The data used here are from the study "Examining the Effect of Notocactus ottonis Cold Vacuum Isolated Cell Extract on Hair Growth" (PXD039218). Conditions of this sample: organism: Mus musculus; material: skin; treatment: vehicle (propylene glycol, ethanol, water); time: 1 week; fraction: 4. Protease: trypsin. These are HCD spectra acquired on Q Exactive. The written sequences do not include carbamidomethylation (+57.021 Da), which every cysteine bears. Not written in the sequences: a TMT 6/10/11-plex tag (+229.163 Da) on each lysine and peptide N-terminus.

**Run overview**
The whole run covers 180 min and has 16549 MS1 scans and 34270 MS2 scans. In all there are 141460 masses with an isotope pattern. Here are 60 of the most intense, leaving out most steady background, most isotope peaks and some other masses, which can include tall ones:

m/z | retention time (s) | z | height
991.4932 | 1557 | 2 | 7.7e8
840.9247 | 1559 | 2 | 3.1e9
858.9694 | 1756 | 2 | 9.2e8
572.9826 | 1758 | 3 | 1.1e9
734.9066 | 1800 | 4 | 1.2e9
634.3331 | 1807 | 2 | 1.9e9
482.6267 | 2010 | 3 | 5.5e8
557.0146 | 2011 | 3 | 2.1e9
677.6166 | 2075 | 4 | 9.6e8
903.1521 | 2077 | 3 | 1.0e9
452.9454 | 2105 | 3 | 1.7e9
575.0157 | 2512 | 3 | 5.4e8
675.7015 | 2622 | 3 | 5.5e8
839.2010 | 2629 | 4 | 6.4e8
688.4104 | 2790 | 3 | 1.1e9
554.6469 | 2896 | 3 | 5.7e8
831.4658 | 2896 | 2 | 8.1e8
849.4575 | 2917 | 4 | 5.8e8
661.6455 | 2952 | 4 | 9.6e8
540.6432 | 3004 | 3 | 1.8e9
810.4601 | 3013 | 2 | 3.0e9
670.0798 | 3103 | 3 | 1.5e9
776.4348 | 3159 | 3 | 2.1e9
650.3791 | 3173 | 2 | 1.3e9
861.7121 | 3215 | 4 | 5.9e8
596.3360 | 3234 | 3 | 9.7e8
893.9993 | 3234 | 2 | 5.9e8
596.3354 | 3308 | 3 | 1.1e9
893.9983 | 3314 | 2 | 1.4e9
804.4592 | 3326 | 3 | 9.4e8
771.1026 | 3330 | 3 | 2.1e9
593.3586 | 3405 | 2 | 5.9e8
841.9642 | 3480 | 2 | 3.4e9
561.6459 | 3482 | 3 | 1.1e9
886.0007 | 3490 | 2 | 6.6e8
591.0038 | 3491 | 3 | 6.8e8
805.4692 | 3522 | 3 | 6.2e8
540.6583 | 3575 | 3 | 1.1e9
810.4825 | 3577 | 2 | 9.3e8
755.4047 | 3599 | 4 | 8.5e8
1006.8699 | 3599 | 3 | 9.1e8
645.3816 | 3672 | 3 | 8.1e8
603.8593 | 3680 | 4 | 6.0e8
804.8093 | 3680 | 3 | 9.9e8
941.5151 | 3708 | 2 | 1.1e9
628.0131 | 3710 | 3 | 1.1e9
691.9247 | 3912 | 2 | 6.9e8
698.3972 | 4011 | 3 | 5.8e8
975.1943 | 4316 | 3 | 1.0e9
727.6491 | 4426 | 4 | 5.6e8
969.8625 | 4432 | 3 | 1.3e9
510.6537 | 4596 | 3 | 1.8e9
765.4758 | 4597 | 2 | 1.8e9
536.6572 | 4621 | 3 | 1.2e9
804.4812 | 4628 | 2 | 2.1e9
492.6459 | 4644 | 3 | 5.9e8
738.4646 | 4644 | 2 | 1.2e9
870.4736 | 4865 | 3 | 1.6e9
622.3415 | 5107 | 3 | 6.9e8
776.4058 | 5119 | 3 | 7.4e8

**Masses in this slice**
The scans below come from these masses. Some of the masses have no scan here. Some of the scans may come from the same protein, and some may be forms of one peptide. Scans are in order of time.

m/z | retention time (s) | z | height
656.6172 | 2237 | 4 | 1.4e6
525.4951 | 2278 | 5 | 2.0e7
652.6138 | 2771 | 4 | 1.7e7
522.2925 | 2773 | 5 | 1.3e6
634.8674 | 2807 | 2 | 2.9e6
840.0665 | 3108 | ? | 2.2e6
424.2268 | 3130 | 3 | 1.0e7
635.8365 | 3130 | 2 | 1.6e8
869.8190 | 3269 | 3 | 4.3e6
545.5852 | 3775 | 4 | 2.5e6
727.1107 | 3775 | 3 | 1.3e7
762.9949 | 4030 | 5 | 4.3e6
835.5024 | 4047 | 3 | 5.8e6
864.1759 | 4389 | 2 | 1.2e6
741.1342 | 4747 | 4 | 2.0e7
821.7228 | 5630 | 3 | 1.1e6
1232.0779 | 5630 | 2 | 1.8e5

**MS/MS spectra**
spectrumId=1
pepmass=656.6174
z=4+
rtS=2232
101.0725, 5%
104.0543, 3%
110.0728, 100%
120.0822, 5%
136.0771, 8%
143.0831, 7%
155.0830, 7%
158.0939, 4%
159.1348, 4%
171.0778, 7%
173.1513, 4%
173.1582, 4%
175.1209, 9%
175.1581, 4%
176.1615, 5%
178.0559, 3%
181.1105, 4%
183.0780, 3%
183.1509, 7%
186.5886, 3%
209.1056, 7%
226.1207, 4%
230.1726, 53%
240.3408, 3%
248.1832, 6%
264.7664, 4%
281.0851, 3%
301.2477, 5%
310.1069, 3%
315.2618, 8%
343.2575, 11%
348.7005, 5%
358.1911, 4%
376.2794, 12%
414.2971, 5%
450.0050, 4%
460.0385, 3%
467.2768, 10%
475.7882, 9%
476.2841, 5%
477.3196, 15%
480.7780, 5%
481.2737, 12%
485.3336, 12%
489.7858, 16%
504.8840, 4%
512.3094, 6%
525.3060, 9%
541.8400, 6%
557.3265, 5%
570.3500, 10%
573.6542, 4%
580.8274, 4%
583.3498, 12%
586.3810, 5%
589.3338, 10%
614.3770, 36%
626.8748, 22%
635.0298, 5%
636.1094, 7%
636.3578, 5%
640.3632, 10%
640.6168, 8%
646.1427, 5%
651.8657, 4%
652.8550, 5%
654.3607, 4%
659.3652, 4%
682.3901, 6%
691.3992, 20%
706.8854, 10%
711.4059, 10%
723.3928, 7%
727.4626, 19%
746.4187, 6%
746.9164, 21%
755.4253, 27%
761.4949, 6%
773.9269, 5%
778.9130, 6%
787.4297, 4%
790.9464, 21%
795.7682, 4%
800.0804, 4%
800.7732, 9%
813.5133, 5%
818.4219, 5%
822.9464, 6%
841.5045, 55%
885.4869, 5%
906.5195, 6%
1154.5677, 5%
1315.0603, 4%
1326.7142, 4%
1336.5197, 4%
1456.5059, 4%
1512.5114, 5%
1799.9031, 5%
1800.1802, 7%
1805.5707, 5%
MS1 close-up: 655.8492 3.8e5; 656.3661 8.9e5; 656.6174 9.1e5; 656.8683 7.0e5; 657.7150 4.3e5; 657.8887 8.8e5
Candidate peptides:
1. LAAELNHAQESM(+15.99)EGYKK with an M+1 precursor [firm]
Source protein: Keratin, type II cuticular Hb6 (Krt86, P97861, Mus musculus) (or a close relative)
Assignments: 101.0725: imm Q, 104.0543: imm M, 110.0728: imm H, 136.0771: imm Y, 143.0831: int(AA), 181.1105: int(HA-CO), 209.1056: int(HA), 230.1726: cleaved tag, 315.2618: a1+, 343.2575: b1+, 376.2794: y1+, 414.2971: b2+, 477.3196: y4++, 480.7780: b7-H2O++, 481.2737: b7-NH3++, 485.3336: b3+, 489.7858: b7++, 525.3060: b8++, 541.8400: y5++, 580.8274: b9-NH3++, 586.3810: a4+, 589.3338: b9++, 614.3770: b4+, 640.3632: precursor-CH4SO++++, 640.6168: precursor-CH4SO++++ M+1, 651.8657: precursor-H2O++++, 691.3992: y8-CH4SO++, 723.3928: y8++, 727.4626: b5+, 755.4253: y9-CH4SO++, 778.9130: y9-NH3++, 787.4297: y9++, 790.9464: y10-CH4SO++, 813.5133: a6+, 822.9464: y10++, 841.5045: b6+

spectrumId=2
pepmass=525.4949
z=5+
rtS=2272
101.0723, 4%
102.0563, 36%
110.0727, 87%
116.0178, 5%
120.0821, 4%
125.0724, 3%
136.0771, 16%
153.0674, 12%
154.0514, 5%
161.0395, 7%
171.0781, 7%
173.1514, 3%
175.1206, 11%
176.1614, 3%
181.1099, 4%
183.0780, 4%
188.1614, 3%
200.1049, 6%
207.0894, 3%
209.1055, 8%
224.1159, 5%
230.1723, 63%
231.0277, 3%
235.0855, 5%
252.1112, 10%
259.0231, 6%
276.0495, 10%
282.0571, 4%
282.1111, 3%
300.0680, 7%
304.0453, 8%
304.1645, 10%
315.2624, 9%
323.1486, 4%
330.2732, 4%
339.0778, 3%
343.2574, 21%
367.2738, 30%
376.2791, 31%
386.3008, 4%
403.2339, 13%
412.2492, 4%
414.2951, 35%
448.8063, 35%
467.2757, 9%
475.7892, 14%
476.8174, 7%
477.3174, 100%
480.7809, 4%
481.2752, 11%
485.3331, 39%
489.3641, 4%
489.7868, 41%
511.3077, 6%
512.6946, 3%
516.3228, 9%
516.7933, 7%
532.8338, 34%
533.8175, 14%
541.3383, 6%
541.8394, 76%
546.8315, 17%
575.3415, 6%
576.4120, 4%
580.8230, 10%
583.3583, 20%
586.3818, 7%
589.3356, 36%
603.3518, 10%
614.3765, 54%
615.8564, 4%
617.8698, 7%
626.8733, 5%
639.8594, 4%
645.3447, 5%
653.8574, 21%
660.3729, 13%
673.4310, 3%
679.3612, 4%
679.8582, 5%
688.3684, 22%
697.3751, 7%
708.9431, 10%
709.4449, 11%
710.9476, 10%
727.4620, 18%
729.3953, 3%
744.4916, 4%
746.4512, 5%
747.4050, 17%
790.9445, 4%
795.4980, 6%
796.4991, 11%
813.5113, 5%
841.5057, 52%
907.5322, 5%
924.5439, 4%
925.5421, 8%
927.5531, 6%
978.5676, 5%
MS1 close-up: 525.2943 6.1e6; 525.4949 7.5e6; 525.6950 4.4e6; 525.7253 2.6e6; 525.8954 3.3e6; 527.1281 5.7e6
Candidate peptides:
1. LAAELNHAQESM(+15.99)EGYKK with an M+1 precursor [firm]
Source protein: Keratin, type II cuticular Hb6 (Krt86, P97861, Mus musculus) (or a close relative)
Assignments: 101.0723: imm Q, 102.0563: imm E, 110.0727: imm H, 136.0771: imm Y, 181.1099: int(HA-CO), 200.1049: int(AQ), 209.1055: int(HA), 224.1159: int(NH-CO), 230.1723: cleaved tag, 252.1112: int(NH), 315.2624: a1+, 323.1486: int(NHA), 343.2574: b1+, 367.2738: y2++, 376.2791: y1+, 386.3008: a2+, 414.2951: b2+, 448.8063: y3++, 477.3174: y4++, 480.7809: b7-H2O++, 481.2752: b7-NH3++, 485.3331: b3+, 489.7868: b7++, 516.7933: b8-NH3++, 532.8338: y5-H2O++, 541.8394: y5++, 580.8230: b9-NH3++, 586.3818: a4+, 589.3356: b9++, 614.3765: b4+, 645.3447: b10-NH3++, 653.8574: b10++, 688.3684: b11-H2O++, 697.3751: b11++, 709.4449: b5-H2O+, 727.4620: b5+, 813.5113: a6+, 841.5057: b6+, 978.5676: b7+

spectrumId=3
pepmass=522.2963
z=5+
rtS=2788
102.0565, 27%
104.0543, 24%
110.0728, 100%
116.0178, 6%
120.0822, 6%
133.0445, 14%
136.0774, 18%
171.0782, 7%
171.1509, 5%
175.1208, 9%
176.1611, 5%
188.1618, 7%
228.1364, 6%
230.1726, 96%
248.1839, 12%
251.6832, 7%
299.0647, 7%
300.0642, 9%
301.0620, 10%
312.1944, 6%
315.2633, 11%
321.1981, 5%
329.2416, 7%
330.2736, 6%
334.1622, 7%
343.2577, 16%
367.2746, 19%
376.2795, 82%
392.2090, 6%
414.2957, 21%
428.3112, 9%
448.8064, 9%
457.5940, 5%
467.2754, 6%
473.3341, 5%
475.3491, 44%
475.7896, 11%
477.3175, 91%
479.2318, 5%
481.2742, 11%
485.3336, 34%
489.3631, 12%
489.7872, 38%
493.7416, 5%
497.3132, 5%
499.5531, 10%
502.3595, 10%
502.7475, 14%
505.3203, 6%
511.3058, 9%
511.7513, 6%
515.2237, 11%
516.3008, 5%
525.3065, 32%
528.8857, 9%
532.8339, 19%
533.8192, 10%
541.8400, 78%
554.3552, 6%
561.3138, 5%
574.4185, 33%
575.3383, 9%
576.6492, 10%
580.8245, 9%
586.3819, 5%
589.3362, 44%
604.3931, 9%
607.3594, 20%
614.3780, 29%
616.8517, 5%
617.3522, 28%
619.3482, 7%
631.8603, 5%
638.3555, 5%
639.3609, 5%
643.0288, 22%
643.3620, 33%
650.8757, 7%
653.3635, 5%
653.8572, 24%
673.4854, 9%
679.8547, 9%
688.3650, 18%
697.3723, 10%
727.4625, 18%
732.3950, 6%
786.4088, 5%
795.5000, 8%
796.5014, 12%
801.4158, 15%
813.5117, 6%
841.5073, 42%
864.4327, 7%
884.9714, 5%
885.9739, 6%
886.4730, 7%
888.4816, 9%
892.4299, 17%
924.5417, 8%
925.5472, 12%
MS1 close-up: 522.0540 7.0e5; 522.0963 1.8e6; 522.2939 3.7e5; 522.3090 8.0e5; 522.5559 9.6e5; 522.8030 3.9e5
Candidate peptides:
1. LAAELNHAQESMEGYKK with an M+1 precursor [firm]
Source protein: Keratin, type II cuticular Hb6 (Krt86, P97861, Mus musculus) (or a close relative)
Assignments: 102.0565: imm E, 104.0543: imm M, 110.0728: imm H, 136.0774: imm Y, 228.1364: int(LN), 230.1726: cleaved tag, 315.2633: a1+, 343.2577: b1+, 367.2746: y2++, 376.2795: y1+, 414.2957: b2+, 448.8064: y3++, 477.3175: y4++, 481.2742: b7-NH3++, 485.3336: b3+, 489.7872: b7++, 516.3008: b8-H2O++, 525.3065: b8++, 532.8339: y5-H2O++, 541.8400: y5++, 580.8245: b9-NH3++, 586.3819: a4+, 589.3362: b9++, 607.3594: y6++, 614.3780: b4+, 650.8757: y7++, 653.8572: b10++, 688.3650: b11-H2O++, 697.3723: b11++, 727.4625: b5+, 813.5117: a6+, 841.5073: b6+

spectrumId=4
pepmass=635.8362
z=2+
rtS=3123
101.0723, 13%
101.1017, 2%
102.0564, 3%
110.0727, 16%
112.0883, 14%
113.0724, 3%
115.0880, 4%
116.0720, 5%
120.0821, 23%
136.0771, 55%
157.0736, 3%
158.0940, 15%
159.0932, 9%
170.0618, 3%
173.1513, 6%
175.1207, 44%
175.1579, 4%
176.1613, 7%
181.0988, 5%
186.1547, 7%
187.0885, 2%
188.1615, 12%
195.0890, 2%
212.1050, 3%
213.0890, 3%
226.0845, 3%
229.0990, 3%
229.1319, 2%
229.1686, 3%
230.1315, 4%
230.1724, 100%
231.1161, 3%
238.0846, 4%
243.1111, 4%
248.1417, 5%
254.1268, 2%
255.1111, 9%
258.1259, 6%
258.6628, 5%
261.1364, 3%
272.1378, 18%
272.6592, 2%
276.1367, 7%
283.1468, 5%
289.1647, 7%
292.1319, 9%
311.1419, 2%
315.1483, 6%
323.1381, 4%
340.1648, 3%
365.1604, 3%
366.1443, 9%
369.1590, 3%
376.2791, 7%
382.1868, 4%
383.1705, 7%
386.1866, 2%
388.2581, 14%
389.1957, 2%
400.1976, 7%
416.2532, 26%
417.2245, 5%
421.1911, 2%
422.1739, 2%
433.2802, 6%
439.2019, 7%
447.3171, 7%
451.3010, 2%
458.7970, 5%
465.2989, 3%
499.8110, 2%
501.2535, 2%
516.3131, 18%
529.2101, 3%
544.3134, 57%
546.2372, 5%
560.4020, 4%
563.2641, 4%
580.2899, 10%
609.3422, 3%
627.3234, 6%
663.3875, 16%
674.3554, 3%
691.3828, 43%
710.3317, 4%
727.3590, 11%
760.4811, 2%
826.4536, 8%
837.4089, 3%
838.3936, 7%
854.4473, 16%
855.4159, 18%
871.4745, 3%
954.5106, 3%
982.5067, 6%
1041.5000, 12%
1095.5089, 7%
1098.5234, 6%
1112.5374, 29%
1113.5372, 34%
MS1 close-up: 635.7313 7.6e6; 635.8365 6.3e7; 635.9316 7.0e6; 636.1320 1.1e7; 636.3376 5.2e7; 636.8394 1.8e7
Candidate peptides:
1. WQFYQNR [firm]
Source protein: Keratin, type II cuticular Hb6 (Krt86, P97861, Mus musculus) (or a close relative)
Assignments: 101.0723: imm Q, 112.0883: imm R-NH3, 120.0821: imm F, 136.0771: imm Y, 158.0940: y1-NH3+, 159.0932: imm W, 175.1207: y1+, 230.1724: cleaved tag, 243.1111: int(QN), 248.1417: int(QF-CO), 272.1378: y2-NH3+, 276.1367: int(QF), 283.1468: int(FY-CO), 289.1647: y2+, 292.1319: int(YQ), 311.1419: int(FY), 388.2581: a1+, 400.1976: y3-NH3+, 416.2532: b1+, 417.2245: y3+, 439.2019: int(QFY), 516.3131: a2+, 544.3134: b2+, 563.2641: y4-NH3+, 580.2899: y4+, 627.3234: precursor-NH3++, 663.3875: a3+, 674.3554: b3-NH3+, 691.3828: b3+, 710.3317: y5-NH3+, 727.3590: y5+, 826.4536: a4+, 838.3936: y6-NH3+, 854.4473: b4+, 855.4159: y6+, 954.5106: a5+, 982.5067: b5+

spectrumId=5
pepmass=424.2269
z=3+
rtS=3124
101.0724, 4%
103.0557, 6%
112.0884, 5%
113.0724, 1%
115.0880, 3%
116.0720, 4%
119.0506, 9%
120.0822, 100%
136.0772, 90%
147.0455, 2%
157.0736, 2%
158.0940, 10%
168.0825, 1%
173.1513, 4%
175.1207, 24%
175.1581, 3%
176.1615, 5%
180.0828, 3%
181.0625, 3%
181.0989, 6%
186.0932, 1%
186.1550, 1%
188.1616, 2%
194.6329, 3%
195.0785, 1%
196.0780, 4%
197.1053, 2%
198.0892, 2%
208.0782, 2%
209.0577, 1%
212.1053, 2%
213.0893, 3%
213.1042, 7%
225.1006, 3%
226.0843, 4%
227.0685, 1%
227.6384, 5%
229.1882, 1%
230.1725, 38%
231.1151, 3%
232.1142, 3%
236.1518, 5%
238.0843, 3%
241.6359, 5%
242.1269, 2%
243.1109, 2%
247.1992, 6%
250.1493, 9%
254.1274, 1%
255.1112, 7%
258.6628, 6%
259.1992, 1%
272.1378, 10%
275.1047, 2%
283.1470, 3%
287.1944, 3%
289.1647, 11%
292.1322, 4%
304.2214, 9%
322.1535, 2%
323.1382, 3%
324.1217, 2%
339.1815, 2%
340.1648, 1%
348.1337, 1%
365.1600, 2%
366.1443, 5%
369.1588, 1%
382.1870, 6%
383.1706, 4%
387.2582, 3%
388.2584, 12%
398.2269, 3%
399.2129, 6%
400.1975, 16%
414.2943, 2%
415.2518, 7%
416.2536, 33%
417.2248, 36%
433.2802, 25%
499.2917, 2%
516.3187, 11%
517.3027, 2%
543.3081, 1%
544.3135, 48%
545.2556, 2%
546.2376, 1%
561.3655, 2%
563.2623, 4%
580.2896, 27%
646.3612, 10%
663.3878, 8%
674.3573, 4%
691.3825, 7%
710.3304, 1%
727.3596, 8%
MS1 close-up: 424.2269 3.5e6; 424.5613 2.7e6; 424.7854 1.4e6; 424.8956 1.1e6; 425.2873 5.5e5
Same neutral mass as scan 4, at another charge and at about the same time. Shared peaks include scan 4's b1+, b2+, b3+, y1+, y2+, y3+, y4+ and y5+.
Candidate peptides:
1. WQFYQNR [firm]
Source protein: Keratin, type II cuticular Hb6 (Krt86, P97861, Mus musculus) (or a close relative)
Assignments: 101.0724: imm Q, 112.0884: imm R-NH3, 120.0822: imm F, 136.0772: imm Y, 158.0940: y1-NH3+, 175.1207: y1+, 230.1725: cleaved tag, 243.1109: int(QN), 272.1378: y2-NH3+, 289.1647: y2+, 292.1322: int(YQ), 388.2584: a1+, 399.2129: y3-H2O+, 400.1975: y3-NH3+, 416.2536: b1+, 417.2248: y3+, 516.3187: a2+, 544.3135: b2+, 563.2623: y4-NH3+, 580.2896: y4+, 663.3878: a3+, 674.3573: b3-NH3+, 691.3825: b3+, 710.3304: y5-NH3+, 727.3596: y5+

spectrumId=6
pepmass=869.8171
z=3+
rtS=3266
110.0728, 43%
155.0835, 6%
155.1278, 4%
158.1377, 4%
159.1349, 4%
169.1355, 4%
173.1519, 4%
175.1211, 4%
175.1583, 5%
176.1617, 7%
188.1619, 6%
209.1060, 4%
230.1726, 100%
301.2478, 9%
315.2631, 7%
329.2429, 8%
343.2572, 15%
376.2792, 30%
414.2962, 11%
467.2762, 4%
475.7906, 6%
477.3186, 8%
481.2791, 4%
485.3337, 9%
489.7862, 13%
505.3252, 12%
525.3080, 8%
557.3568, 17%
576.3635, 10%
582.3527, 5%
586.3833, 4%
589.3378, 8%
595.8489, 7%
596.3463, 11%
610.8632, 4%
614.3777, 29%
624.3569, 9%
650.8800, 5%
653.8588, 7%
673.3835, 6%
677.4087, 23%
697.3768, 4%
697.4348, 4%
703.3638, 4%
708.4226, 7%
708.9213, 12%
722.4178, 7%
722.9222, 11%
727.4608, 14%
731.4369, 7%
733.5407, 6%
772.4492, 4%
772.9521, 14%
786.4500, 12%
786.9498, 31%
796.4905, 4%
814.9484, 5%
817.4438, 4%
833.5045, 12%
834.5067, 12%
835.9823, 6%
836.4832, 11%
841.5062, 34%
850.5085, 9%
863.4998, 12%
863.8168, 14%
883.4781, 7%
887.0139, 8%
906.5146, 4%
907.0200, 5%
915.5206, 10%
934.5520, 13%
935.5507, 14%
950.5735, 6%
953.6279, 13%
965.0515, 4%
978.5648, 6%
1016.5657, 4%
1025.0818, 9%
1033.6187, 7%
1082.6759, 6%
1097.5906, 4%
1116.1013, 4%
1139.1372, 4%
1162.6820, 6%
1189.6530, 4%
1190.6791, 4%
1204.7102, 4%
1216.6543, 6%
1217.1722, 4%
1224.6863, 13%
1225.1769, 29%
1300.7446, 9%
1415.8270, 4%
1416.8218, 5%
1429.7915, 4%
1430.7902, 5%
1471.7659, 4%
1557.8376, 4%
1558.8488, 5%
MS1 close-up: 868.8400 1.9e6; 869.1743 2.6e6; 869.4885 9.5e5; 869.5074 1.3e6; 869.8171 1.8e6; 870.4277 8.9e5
Candidate peptides:
1. LAAELNHAQESMEGYKK with an M+1 precursor [good]
Source protein: Keratin, type II cuticular Hb6 (Krt86, P97861, Mus musculus) (or a close relative)
Assignments: 110.0728: imm H, 230.1726: cleaved tag, 315.2631: a1+, 343.2572: b1+, 376.2792: y1+, 414.2962: b2+, 477.3186: y4++, 481.2791: b7-NH3++, 485.3337: b3+, 489.7862: b7++, 525.3080: b8++, 586.3833: a4+, 589.3378: b9++, 614.3777: b4+, 650.8800: y7++, 653.8588: b10++, 697.3768: b11++, 727.4608: b5+, 733.5407: y2+, 814.9484: y10++, 841.5062: b6+, 863.8168: precursor-NH3+++, 883.4781: y11++, 950.5735: a7+, 953.6279: y4+, 978.5648: b7+, 1082.6759: y5+, 1116.1013: b16++, 1300.7446: y7+, 1429.7915: y8+, 1430.7902: y8+ M+1, 1557.8376: y9+, 1558.8488: y9+ M+1

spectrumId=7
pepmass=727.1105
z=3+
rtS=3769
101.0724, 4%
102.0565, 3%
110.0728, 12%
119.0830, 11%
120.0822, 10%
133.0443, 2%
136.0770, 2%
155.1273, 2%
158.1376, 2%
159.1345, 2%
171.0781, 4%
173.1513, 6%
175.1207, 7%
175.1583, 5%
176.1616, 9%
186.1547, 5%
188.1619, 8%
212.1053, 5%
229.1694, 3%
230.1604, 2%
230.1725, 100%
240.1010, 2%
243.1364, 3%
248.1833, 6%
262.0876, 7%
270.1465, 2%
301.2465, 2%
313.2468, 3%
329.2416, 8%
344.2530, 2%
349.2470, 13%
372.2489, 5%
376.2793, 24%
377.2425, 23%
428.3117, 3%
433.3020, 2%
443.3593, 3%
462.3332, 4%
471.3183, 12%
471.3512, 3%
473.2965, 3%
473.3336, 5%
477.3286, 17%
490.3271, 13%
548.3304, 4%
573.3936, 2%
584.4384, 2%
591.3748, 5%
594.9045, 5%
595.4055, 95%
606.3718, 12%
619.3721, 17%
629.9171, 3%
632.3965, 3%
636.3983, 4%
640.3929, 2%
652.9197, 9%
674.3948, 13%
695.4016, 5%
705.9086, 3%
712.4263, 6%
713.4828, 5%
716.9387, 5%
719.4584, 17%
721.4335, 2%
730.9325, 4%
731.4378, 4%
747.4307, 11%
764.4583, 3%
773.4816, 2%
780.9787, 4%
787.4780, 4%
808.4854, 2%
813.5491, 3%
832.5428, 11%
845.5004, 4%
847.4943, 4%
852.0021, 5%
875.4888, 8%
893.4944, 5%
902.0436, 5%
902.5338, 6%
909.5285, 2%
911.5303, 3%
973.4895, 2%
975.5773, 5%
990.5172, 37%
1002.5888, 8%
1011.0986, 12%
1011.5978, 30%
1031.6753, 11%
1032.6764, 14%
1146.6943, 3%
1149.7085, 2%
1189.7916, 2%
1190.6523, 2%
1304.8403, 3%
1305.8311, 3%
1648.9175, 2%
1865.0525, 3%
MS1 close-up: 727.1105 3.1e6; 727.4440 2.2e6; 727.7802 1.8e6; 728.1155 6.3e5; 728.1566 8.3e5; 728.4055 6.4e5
Candidate peptides:
1. FLEQQN(+0.98)KLLETK [firm]
Source protein: Keratin, type II cuticular Hb6 (Krt86, P97861, Mus musculus) (or a close relative)
Assignments: 101.0724: imm Q, 102.0565: imm E, 120.0822: imm F, 230.1604: y2-H2O++, 230.1725: cleaved tag, 243.1364: int(LE), 349.2470: a1+, 376.2793: y1+, 377.2425: b1+, 443.3593: int(KL-CO), 462.3332: a2+, 471.3512: int(KL), 473.2965: int(N(+0.98)K), 477.3286: y2+, 490.3271: b2+, 584.4384: int(KLL), 591.3748: a3+, 595.4055: y6++, 606.3718: y3+, 619.3721: b3+, 652.9197: y7++, 674.3948: b7++, 713.4828: int(KLLE), 719.4584: y4+, 721.4335: precursor-NH3+++, 730.9325: b8++, 731.4378: b8++ M+1, 747.4307: b4+, 780.9787: y9++, 787.4780: b9++, 832.5428: y5+, 845.5004: y10++, 847.4943: a5+, 852.0021: b10++, 875.4888: b5+, 902.0436: y11++, 902.5338: b11++, 973.4895: b6-NH3+, 990.5172: b6+, 1304.8403: y7+

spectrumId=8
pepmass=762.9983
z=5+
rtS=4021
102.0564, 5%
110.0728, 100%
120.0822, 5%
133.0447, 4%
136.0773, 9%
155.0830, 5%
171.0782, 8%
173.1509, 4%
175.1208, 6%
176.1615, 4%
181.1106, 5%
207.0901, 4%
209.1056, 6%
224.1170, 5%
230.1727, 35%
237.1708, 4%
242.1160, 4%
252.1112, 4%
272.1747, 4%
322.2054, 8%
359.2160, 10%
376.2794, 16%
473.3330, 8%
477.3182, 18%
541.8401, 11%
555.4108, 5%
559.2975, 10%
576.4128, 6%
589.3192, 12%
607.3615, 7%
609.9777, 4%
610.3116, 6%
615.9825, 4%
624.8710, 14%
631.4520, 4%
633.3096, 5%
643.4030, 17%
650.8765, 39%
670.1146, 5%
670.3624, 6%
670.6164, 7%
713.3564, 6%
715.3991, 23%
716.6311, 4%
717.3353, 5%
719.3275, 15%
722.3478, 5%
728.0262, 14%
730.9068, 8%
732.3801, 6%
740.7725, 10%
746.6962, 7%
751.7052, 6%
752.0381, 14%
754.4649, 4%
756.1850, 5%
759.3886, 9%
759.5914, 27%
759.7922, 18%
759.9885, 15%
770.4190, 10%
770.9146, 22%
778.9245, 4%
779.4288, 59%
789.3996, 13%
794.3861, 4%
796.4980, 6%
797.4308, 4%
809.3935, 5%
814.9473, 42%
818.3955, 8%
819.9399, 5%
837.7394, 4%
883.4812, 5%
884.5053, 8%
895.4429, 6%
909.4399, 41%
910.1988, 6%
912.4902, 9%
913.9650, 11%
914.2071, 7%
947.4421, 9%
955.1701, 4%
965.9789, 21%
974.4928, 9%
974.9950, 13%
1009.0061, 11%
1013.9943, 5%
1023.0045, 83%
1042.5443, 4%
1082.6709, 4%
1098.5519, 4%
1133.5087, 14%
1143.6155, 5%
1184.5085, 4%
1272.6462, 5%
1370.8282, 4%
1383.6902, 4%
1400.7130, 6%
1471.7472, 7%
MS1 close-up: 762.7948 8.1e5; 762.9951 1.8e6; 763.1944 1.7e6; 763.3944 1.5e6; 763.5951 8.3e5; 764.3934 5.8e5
Candidate peptides:
1. EAECVEADSGRLAAELNHAQESMEGYKK with an M+1 precursor [firm]
Source protein: Keratin, type II cuticular Hb6 (Krt86, P97861, Mus musculus) (or a close relative)
Assignments: 102.0564: imm E, 110.0728: imm H, 133.0447: imm C(cam), 136.0773: imm Y, 181.1106: int(HA-CO), 209.1056: int(HA), 224.1170: int(NH-CO), 230.1727: cleaved tag, 252.1112: int(NH), 359.2160: b1+, 376.2794: y1+, 477.3182: y4++, 541.8401: y5++, 559.2975: b3+, 589.3192: y11+++, 607.3615: y6++, 650.8765: y7++, 715.3991: y8++, 717.3353: b11++, 719.3275: b4+, 728.0262: b18+++, 751.7052: b19+++, 752.0381: b19+++ M+1, 759.3886: precursor-NH3^5, 759.5914: precursor-NH3^5 M+1, 759.7922: precursor-NH3^5 M+2, 759.9885: precursor-NH3^5 M+3, 770.4190: y9-H2O++, 770.9146: y9-NH3++, 779.4288: y9++, 794.3861: b20+++, 809.3935: b13++, 814.9473: y10++, 818.3955: b5+, 883.4812: y11++, 909.4399: b15++, 947.4421: b6+, 955.1701: y22+++, 965.9789: b16++, 1013.9943: b17-H2O++, 1023.0045: b17++, 1082.6709: y5+, 1133.5087: b8+

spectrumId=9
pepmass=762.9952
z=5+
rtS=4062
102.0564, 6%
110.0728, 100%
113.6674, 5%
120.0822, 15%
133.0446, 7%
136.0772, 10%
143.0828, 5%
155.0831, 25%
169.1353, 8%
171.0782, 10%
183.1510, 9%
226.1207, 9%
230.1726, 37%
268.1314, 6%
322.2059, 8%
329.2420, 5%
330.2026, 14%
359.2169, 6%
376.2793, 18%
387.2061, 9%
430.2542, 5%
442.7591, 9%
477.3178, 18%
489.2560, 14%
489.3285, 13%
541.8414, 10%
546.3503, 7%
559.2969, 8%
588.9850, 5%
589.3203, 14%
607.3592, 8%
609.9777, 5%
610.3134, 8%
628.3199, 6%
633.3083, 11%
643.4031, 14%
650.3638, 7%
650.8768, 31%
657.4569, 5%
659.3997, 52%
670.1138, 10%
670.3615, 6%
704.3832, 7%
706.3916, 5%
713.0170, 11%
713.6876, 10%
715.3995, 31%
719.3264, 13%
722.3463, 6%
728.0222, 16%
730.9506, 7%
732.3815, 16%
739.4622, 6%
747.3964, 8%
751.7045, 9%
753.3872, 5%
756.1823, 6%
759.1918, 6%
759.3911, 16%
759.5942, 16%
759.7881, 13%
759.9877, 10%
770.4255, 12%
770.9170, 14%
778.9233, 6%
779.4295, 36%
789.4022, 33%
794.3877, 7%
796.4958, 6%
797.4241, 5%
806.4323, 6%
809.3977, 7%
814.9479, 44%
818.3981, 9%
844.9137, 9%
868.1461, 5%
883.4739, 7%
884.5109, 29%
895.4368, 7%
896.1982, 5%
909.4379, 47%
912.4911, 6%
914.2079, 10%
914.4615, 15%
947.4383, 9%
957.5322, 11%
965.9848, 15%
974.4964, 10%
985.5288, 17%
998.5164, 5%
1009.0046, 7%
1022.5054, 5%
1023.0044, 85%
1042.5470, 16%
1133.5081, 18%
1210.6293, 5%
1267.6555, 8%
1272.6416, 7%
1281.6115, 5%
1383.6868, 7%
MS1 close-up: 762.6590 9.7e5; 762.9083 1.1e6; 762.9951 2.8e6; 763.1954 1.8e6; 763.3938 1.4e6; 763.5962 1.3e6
Candidate peptides:
1. EAECVEADSGRLAAELNHAQESMEGYKK with an M+1 precursor [firm]
Source protein: Keratin, type II cuticular Hb6 (Krt86, P97861, Mus musculus) (or a close relative)
Assignments: 102.0564: imm E, 110.0728: imm H, 133.0446: imm C(cam), 136.0772: imm Y, 143.0828: int(AA), 230.1726: cleaved tag, 359.2169: b1+, 376.2793: y1+, 430.2542: b2+, 477.3178: y4++, 541.8414: y5++, 559.2969: b3+, 589.3203: y11+++, 607.3592: y6++, 650.8768: y7++, 706.3916: y8-H2O++, 715.3995: y8++, 719.3264: b4+, 728.0222: b18+++, 751.7045: b19+++, 759.1918: precursor-H2O^5, 759.3911: precursor-NH3^5, 759.5942: precursor-NH3^5 M+1, 759.7881: precursor-NH3^5 M+2, 759.9877: precursor-NH3^5 M+3, 770.4255: y9-H2O++, 770.9170: y9-NH3++, 779.4295: y9++, 794.3877: b20+++, 806.4323: y10-NH3++, 809.3977: b13++, 814.9479: y10++, 818.3981: b5+, 844.9137: b14++, 883.4739: y11++, 909.4379: b15++, 947.4383: b6+, 965.9848: b16++, 1023.0044: b17++, 1133.5081: b8+

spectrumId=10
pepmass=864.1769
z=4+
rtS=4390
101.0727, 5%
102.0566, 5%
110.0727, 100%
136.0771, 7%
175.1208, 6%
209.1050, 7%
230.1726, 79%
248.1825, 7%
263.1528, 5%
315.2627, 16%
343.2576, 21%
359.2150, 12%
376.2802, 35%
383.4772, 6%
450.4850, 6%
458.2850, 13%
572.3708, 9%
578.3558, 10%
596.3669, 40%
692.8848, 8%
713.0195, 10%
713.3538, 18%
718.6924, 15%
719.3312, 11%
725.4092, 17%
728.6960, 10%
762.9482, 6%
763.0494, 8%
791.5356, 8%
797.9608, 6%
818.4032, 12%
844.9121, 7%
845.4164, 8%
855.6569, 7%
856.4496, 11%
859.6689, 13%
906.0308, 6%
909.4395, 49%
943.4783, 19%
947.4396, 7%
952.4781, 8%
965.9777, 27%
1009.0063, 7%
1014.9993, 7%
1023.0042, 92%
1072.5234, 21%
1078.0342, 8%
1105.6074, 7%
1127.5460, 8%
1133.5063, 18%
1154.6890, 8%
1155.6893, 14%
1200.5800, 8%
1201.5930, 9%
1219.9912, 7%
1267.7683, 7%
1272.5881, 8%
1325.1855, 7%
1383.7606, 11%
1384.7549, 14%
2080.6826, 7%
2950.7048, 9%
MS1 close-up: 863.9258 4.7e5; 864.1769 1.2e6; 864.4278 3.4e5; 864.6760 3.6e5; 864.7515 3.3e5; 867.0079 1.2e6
Candidate peptides:
1. EAECVEADSGRLAAELNHAQESMEGYK with an M+1 precursor [firm]
Source protein: Keratin, type II cuticular Hb6 (Krt86, P97861, Mus musculus) (or a close relative)
Assignments: 101.0727: imm Q, 102.0566: imm E, 110.0727: imm H, 136.0771: imm Y, 209.1050: int(HA), 230.1726: cleaved tag, 359.2150: b1+, 376.2802: y1+, 578.3558: y3-H2O+, 596.3669: y3+, 719.3312: b4+, 725.4092: y4+, 818.4032: b5+, 844.9121: b14++, 845.4164: b14++ M+1, 856.4496: y5+, 859.6689: precursor-NH3++++, 909.4395: b15++, 943.4783: y6+, 947.4396: b6+, 965.9777: b16++, 1023.0042: b17++, 1072.5234: y7+, 1133.5063: b8+, 1200.5800: y8+, 1201.5930: y8+ M+1

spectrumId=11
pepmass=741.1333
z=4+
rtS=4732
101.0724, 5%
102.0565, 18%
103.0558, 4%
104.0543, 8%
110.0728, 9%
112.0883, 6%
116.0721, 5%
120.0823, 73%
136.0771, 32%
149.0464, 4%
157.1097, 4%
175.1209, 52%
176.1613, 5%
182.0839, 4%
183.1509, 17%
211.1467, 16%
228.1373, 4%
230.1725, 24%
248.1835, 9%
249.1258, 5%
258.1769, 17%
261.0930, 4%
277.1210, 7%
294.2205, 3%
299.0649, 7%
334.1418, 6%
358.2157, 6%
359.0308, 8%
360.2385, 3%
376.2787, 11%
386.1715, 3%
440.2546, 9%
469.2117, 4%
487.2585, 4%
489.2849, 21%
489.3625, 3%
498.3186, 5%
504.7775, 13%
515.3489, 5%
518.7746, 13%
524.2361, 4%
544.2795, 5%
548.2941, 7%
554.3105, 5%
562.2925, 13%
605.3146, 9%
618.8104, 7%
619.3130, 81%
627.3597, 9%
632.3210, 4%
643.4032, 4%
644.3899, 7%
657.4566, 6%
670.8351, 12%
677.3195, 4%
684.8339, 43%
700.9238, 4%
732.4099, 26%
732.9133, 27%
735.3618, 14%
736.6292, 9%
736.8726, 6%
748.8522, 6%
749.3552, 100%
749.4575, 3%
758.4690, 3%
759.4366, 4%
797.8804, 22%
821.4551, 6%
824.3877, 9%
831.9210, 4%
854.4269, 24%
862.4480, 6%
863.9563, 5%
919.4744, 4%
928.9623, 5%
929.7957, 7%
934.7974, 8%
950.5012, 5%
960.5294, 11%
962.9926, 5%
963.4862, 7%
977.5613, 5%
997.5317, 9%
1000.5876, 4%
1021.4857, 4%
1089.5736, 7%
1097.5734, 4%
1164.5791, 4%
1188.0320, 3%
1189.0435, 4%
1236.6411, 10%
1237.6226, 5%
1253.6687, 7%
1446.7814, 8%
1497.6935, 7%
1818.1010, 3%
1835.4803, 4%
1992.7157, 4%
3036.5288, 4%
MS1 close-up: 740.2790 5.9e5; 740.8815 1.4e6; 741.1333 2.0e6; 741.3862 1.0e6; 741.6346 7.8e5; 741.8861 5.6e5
Candidate peptides:
1. KCCESNMEPLFEGYIEALRR with an M+1 precursor [firm]
Source protein: Keratin, type II cuticular Hb6 (Krt86, P97861, Mus musculus) (or a close relative)
Assignments: 102.0565: imm E, 104.0543: imm M, 112.0883: imm R-NH3, 120.0823: imm F, 136.0771: imm Y, 157.1097: y1-H2O+, 175.1209: y1+, 183.1509: int(PL-CO), 211.1467: int(PL), 230.1725: cleaved tag, 249.1258: int(FE-CO), 258.1769: y4++, 261.0930: int(ME), 277.1210: int(FE), 294.2205: b1++, 334.1418: int(FEG), 358.2157: int(PLF), 487.2585: int(EPLF), 489.2849: y8++, 498.3186: y4-NH3+, 515.3489: y4+, 518.7746: b4++, 544.2795: int(PLFEG), 562.2925: b5++, 619.3130: b6++, 627.3597: y5-NH3+, 644.3899: y5+, 684.8339: b7++, 732.4099: y12++, 732.9133: y12++ M+1, 736.6292: precursor-NH3++++, 749.3552: b8++, 797.8804: b9++, 854.4269: b10++, 862.4480: y14++, 919.4744: y15++, 960.5294: y8-NH3+, 962.9926: y16++, 963.4862: y16++ M+1, 977.5613: y8+, 1089.5736: y9-NH3+, 1236.6411: y10-NH3+, 1237.6226: b6+, 1253.6687: y10+, 1446.7814: y12-NH3+, 1497.6935: b8+

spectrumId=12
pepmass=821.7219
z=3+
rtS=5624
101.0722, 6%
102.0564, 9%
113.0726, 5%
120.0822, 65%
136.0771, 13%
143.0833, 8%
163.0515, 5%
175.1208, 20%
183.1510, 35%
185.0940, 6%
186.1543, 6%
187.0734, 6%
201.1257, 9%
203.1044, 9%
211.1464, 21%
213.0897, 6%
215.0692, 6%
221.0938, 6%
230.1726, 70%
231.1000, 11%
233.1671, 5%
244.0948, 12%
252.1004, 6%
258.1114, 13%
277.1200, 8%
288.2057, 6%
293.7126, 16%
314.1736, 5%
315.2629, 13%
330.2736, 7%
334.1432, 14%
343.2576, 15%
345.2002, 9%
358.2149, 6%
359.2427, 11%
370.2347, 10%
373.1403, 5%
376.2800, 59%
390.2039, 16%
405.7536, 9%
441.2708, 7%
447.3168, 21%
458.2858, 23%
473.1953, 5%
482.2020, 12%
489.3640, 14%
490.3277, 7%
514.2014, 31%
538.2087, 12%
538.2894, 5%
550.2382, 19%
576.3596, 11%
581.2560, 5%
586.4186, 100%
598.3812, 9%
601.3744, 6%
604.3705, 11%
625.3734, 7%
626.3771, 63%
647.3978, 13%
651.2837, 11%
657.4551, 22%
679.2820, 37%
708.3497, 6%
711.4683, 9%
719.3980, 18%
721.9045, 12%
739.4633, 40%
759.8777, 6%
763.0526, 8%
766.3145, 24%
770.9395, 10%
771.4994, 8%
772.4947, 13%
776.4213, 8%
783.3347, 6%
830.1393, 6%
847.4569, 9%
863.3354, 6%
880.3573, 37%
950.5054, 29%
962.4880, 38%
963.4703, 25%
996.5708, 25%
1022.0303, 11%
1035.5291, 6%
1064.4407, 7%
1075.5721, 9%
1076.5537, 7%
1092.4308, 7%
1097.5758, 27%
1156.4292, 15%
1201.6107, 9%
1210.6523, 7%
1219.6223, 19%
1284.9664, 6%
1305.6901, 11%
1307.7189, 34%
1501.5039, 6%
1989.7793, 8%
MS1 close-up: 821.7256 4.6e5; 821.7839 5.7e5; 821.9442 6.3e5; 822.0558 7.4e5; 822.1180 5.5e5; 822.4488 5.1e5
Candidate peptides:
1. CCESNM(+15.99)EPLFEGYIEALR [firm]
Source protein: Keratin, type II cuticular Hb6 (Krt86, P97861, Mus musculus) (or a close relative)
Assignments: 102.0564: imm E, 120.0822: imm F, 136.0771: imm Y, 175.1208: y1+, 230.1726: cleaved tag, 288.2057: y2+, 314.1736: int(IEA), 334.1432: int(FEG), 358.2149: int(PLF), 359.2427: y3+, 390.2039: b1+, 550.2382: b2+, 601.3744: y5+, 651.2837: a3+, 679.2820: b3+, 766.3145: b4+, 863.3354: b5-NH3+, 880.3573: b5+, 950.5054: y8+, 1097.5758: y9+, 1156.4292: b7+, 1210.6523: y10+, 1307.7189: y11+

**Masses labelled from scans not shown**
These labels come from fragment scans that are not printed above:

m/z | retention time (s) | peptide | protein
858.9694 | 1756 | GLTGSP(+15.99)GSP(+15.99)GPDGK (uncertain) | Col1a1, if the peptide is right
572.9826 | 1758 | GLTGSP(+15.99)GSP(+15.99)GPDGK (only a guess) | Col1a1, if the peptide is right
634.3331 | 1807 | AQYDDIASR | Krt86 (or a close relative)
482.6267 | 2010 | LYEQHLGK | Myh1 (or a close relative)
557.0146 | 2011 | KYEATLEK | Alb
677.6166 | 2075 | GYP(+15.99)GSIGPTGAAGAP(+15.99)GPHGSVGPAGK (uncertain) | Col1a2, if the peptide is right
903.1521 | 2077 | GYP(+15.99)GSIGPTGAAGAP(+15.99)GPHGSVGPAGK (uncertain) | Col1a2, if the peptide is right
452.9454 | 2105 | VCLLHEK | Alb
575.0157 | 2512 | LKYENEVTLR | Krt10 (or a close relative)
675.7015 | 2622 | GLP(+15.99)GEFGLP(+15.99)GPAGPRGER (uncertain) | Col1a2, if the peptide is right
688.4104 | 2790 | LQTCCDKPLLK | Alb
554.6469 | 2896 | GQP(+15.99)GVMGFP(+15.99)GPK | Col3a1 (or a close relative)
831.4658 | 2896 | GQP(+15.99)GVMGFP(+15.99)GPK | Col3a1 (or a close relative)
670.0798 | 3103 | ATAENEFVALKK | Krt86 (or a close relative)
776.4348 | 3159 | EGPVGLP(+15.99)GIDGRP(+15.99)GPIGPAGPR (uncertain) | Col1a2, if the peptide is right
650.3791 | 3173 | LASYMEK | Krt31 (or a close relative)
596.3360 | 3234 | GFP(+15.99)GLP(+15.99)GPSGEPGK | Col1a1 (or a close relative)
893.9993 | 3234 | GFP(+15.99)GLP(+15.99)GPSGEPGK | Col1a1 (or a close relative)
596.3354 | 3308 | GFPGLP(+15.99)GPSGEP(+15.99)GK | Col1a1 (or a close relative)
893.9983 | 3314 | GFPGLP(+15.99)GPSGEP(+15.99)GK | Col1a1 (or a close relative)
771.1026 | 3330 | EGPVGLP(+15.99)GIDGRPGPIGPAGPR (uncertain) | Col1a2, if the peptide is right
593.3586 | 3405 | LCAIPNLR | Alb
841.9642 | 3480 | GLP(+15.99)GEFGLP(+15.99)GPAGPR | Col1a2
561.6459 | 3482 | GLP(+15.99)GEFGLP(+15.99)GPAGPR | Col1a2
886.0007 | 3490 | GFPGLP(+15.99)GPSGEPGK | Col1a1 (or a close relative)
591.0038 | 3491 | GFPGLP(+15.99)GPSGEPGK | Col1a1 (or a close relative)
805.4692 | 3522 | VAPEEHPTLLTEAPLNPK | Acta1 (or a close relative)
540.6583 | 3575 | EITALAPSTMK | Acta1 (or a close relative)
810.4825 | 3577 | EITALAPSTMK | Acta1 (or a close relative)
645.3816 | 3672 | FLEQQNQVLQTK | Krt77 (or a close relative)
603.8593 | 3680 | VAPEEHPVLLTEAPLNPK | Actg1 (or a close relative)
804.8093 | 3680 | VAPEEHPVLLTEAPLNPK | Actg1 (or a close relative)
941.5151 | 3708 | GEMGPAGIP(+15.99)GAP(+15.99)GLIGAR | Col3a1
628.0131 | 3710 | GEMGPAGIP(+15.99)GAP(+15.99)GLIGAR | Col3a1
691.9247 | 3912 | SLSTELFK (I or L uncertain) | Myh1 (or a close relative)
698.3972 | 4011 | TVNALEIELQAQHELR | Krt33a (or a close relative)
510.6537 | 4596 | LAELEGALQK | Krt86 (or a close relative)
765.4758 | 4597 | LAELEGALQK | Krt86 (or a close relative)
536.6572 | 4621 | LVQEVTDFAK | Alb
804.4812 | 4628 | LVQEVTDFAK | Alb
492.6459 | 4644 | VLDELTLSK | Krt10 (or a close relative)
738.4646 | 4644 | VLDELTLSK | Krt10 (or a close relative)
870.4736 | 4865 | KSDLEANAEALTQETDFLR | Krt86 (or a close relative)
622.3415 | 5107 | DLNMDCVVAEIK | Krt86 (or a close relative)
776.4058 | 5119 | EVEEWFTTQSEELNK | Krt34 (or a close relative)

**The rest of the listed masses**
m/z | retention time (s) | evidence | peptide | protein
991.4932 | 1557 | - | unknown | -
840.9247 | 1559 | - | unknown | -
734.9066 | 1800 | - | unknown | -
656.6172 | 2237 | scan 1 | LAAELNHAQESM(+15.99)EGYKK with an M+1 precursor | Krt86 (or a close relative)
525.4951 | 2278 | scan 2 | LAAELNHAQESM(+15.99)EGYKK with an M+1 precursor | Krt86 (or a close relative)
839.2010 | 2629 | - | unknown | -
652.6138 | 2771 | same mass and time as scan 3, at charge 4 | LAAELNHAQESMEGYKK with an M+1 precursor | Krt86 (or a close relative)
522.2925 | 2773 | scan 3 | LAAELNHAQESMEGYKK with an M+1 precursor | Krt86 (or a close relative)
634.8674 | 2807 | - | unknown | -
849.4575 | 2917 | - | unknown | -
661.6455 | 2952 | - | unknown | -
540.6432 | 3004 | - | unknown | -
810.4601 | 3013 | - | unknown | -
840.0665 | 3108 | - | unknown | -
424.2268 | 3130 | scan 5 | WQFYQNR | Krt86 (or a close relative)
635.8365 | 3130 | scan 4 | WQFYQNR | Krt86 (or a close relative)
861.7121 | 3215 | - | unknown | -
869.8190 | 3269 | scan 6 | LAAELNHAQESMEGYKK with an M+1 precursor | Krt86 (or a close relative)
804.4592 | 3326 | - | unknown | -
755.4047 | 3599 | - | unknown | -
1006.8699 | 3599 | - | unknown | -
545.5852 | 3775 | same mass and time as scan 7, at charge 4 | FLEQQN(+0.98)KLLETK | Krt86 (or a close relative)
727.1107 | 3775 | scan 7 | FLEQQN(+0.98)KLLETK | Krt86 (or a close relative)
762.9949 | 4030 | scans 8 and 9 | EAECVEADSGRLAAELNHAQESMEGYKK with an M+1 precursor | Krt86 (or a close relative)
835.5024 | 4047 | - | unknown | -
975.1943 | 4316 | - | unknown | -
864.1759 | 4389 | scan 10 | EAECVEADSGRLAAELNHAQESMEGYK with an M+1 precursor | Krt86 (or a close relative)
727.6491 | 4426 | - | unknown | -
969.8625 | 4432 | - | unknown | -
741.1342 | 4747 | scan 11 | KCCESNMEPLFEGYIEALRR with an M+1 precursor | Krt86 (or a close relative)
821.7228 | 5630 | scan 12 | CCESNM(+15.99)EPLFEGYIEALR | Krt86 (or a close relative)
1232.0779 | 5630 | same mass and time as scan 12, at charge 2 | CCESNM(+15.99)EPLFEGYIEALR | Krt86 (or a close relative)

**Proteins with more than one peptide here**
- Scans 1, 2, 3, 4, 5, 6, 7, 8, 9, 10, 11 and 12: 7 peptides of Keratin, type II cuticular Hb6 (Krt86, P97861, Mus musculus). These scans cover residues 126-192 of its 486 residues. Each could also come from a close relative.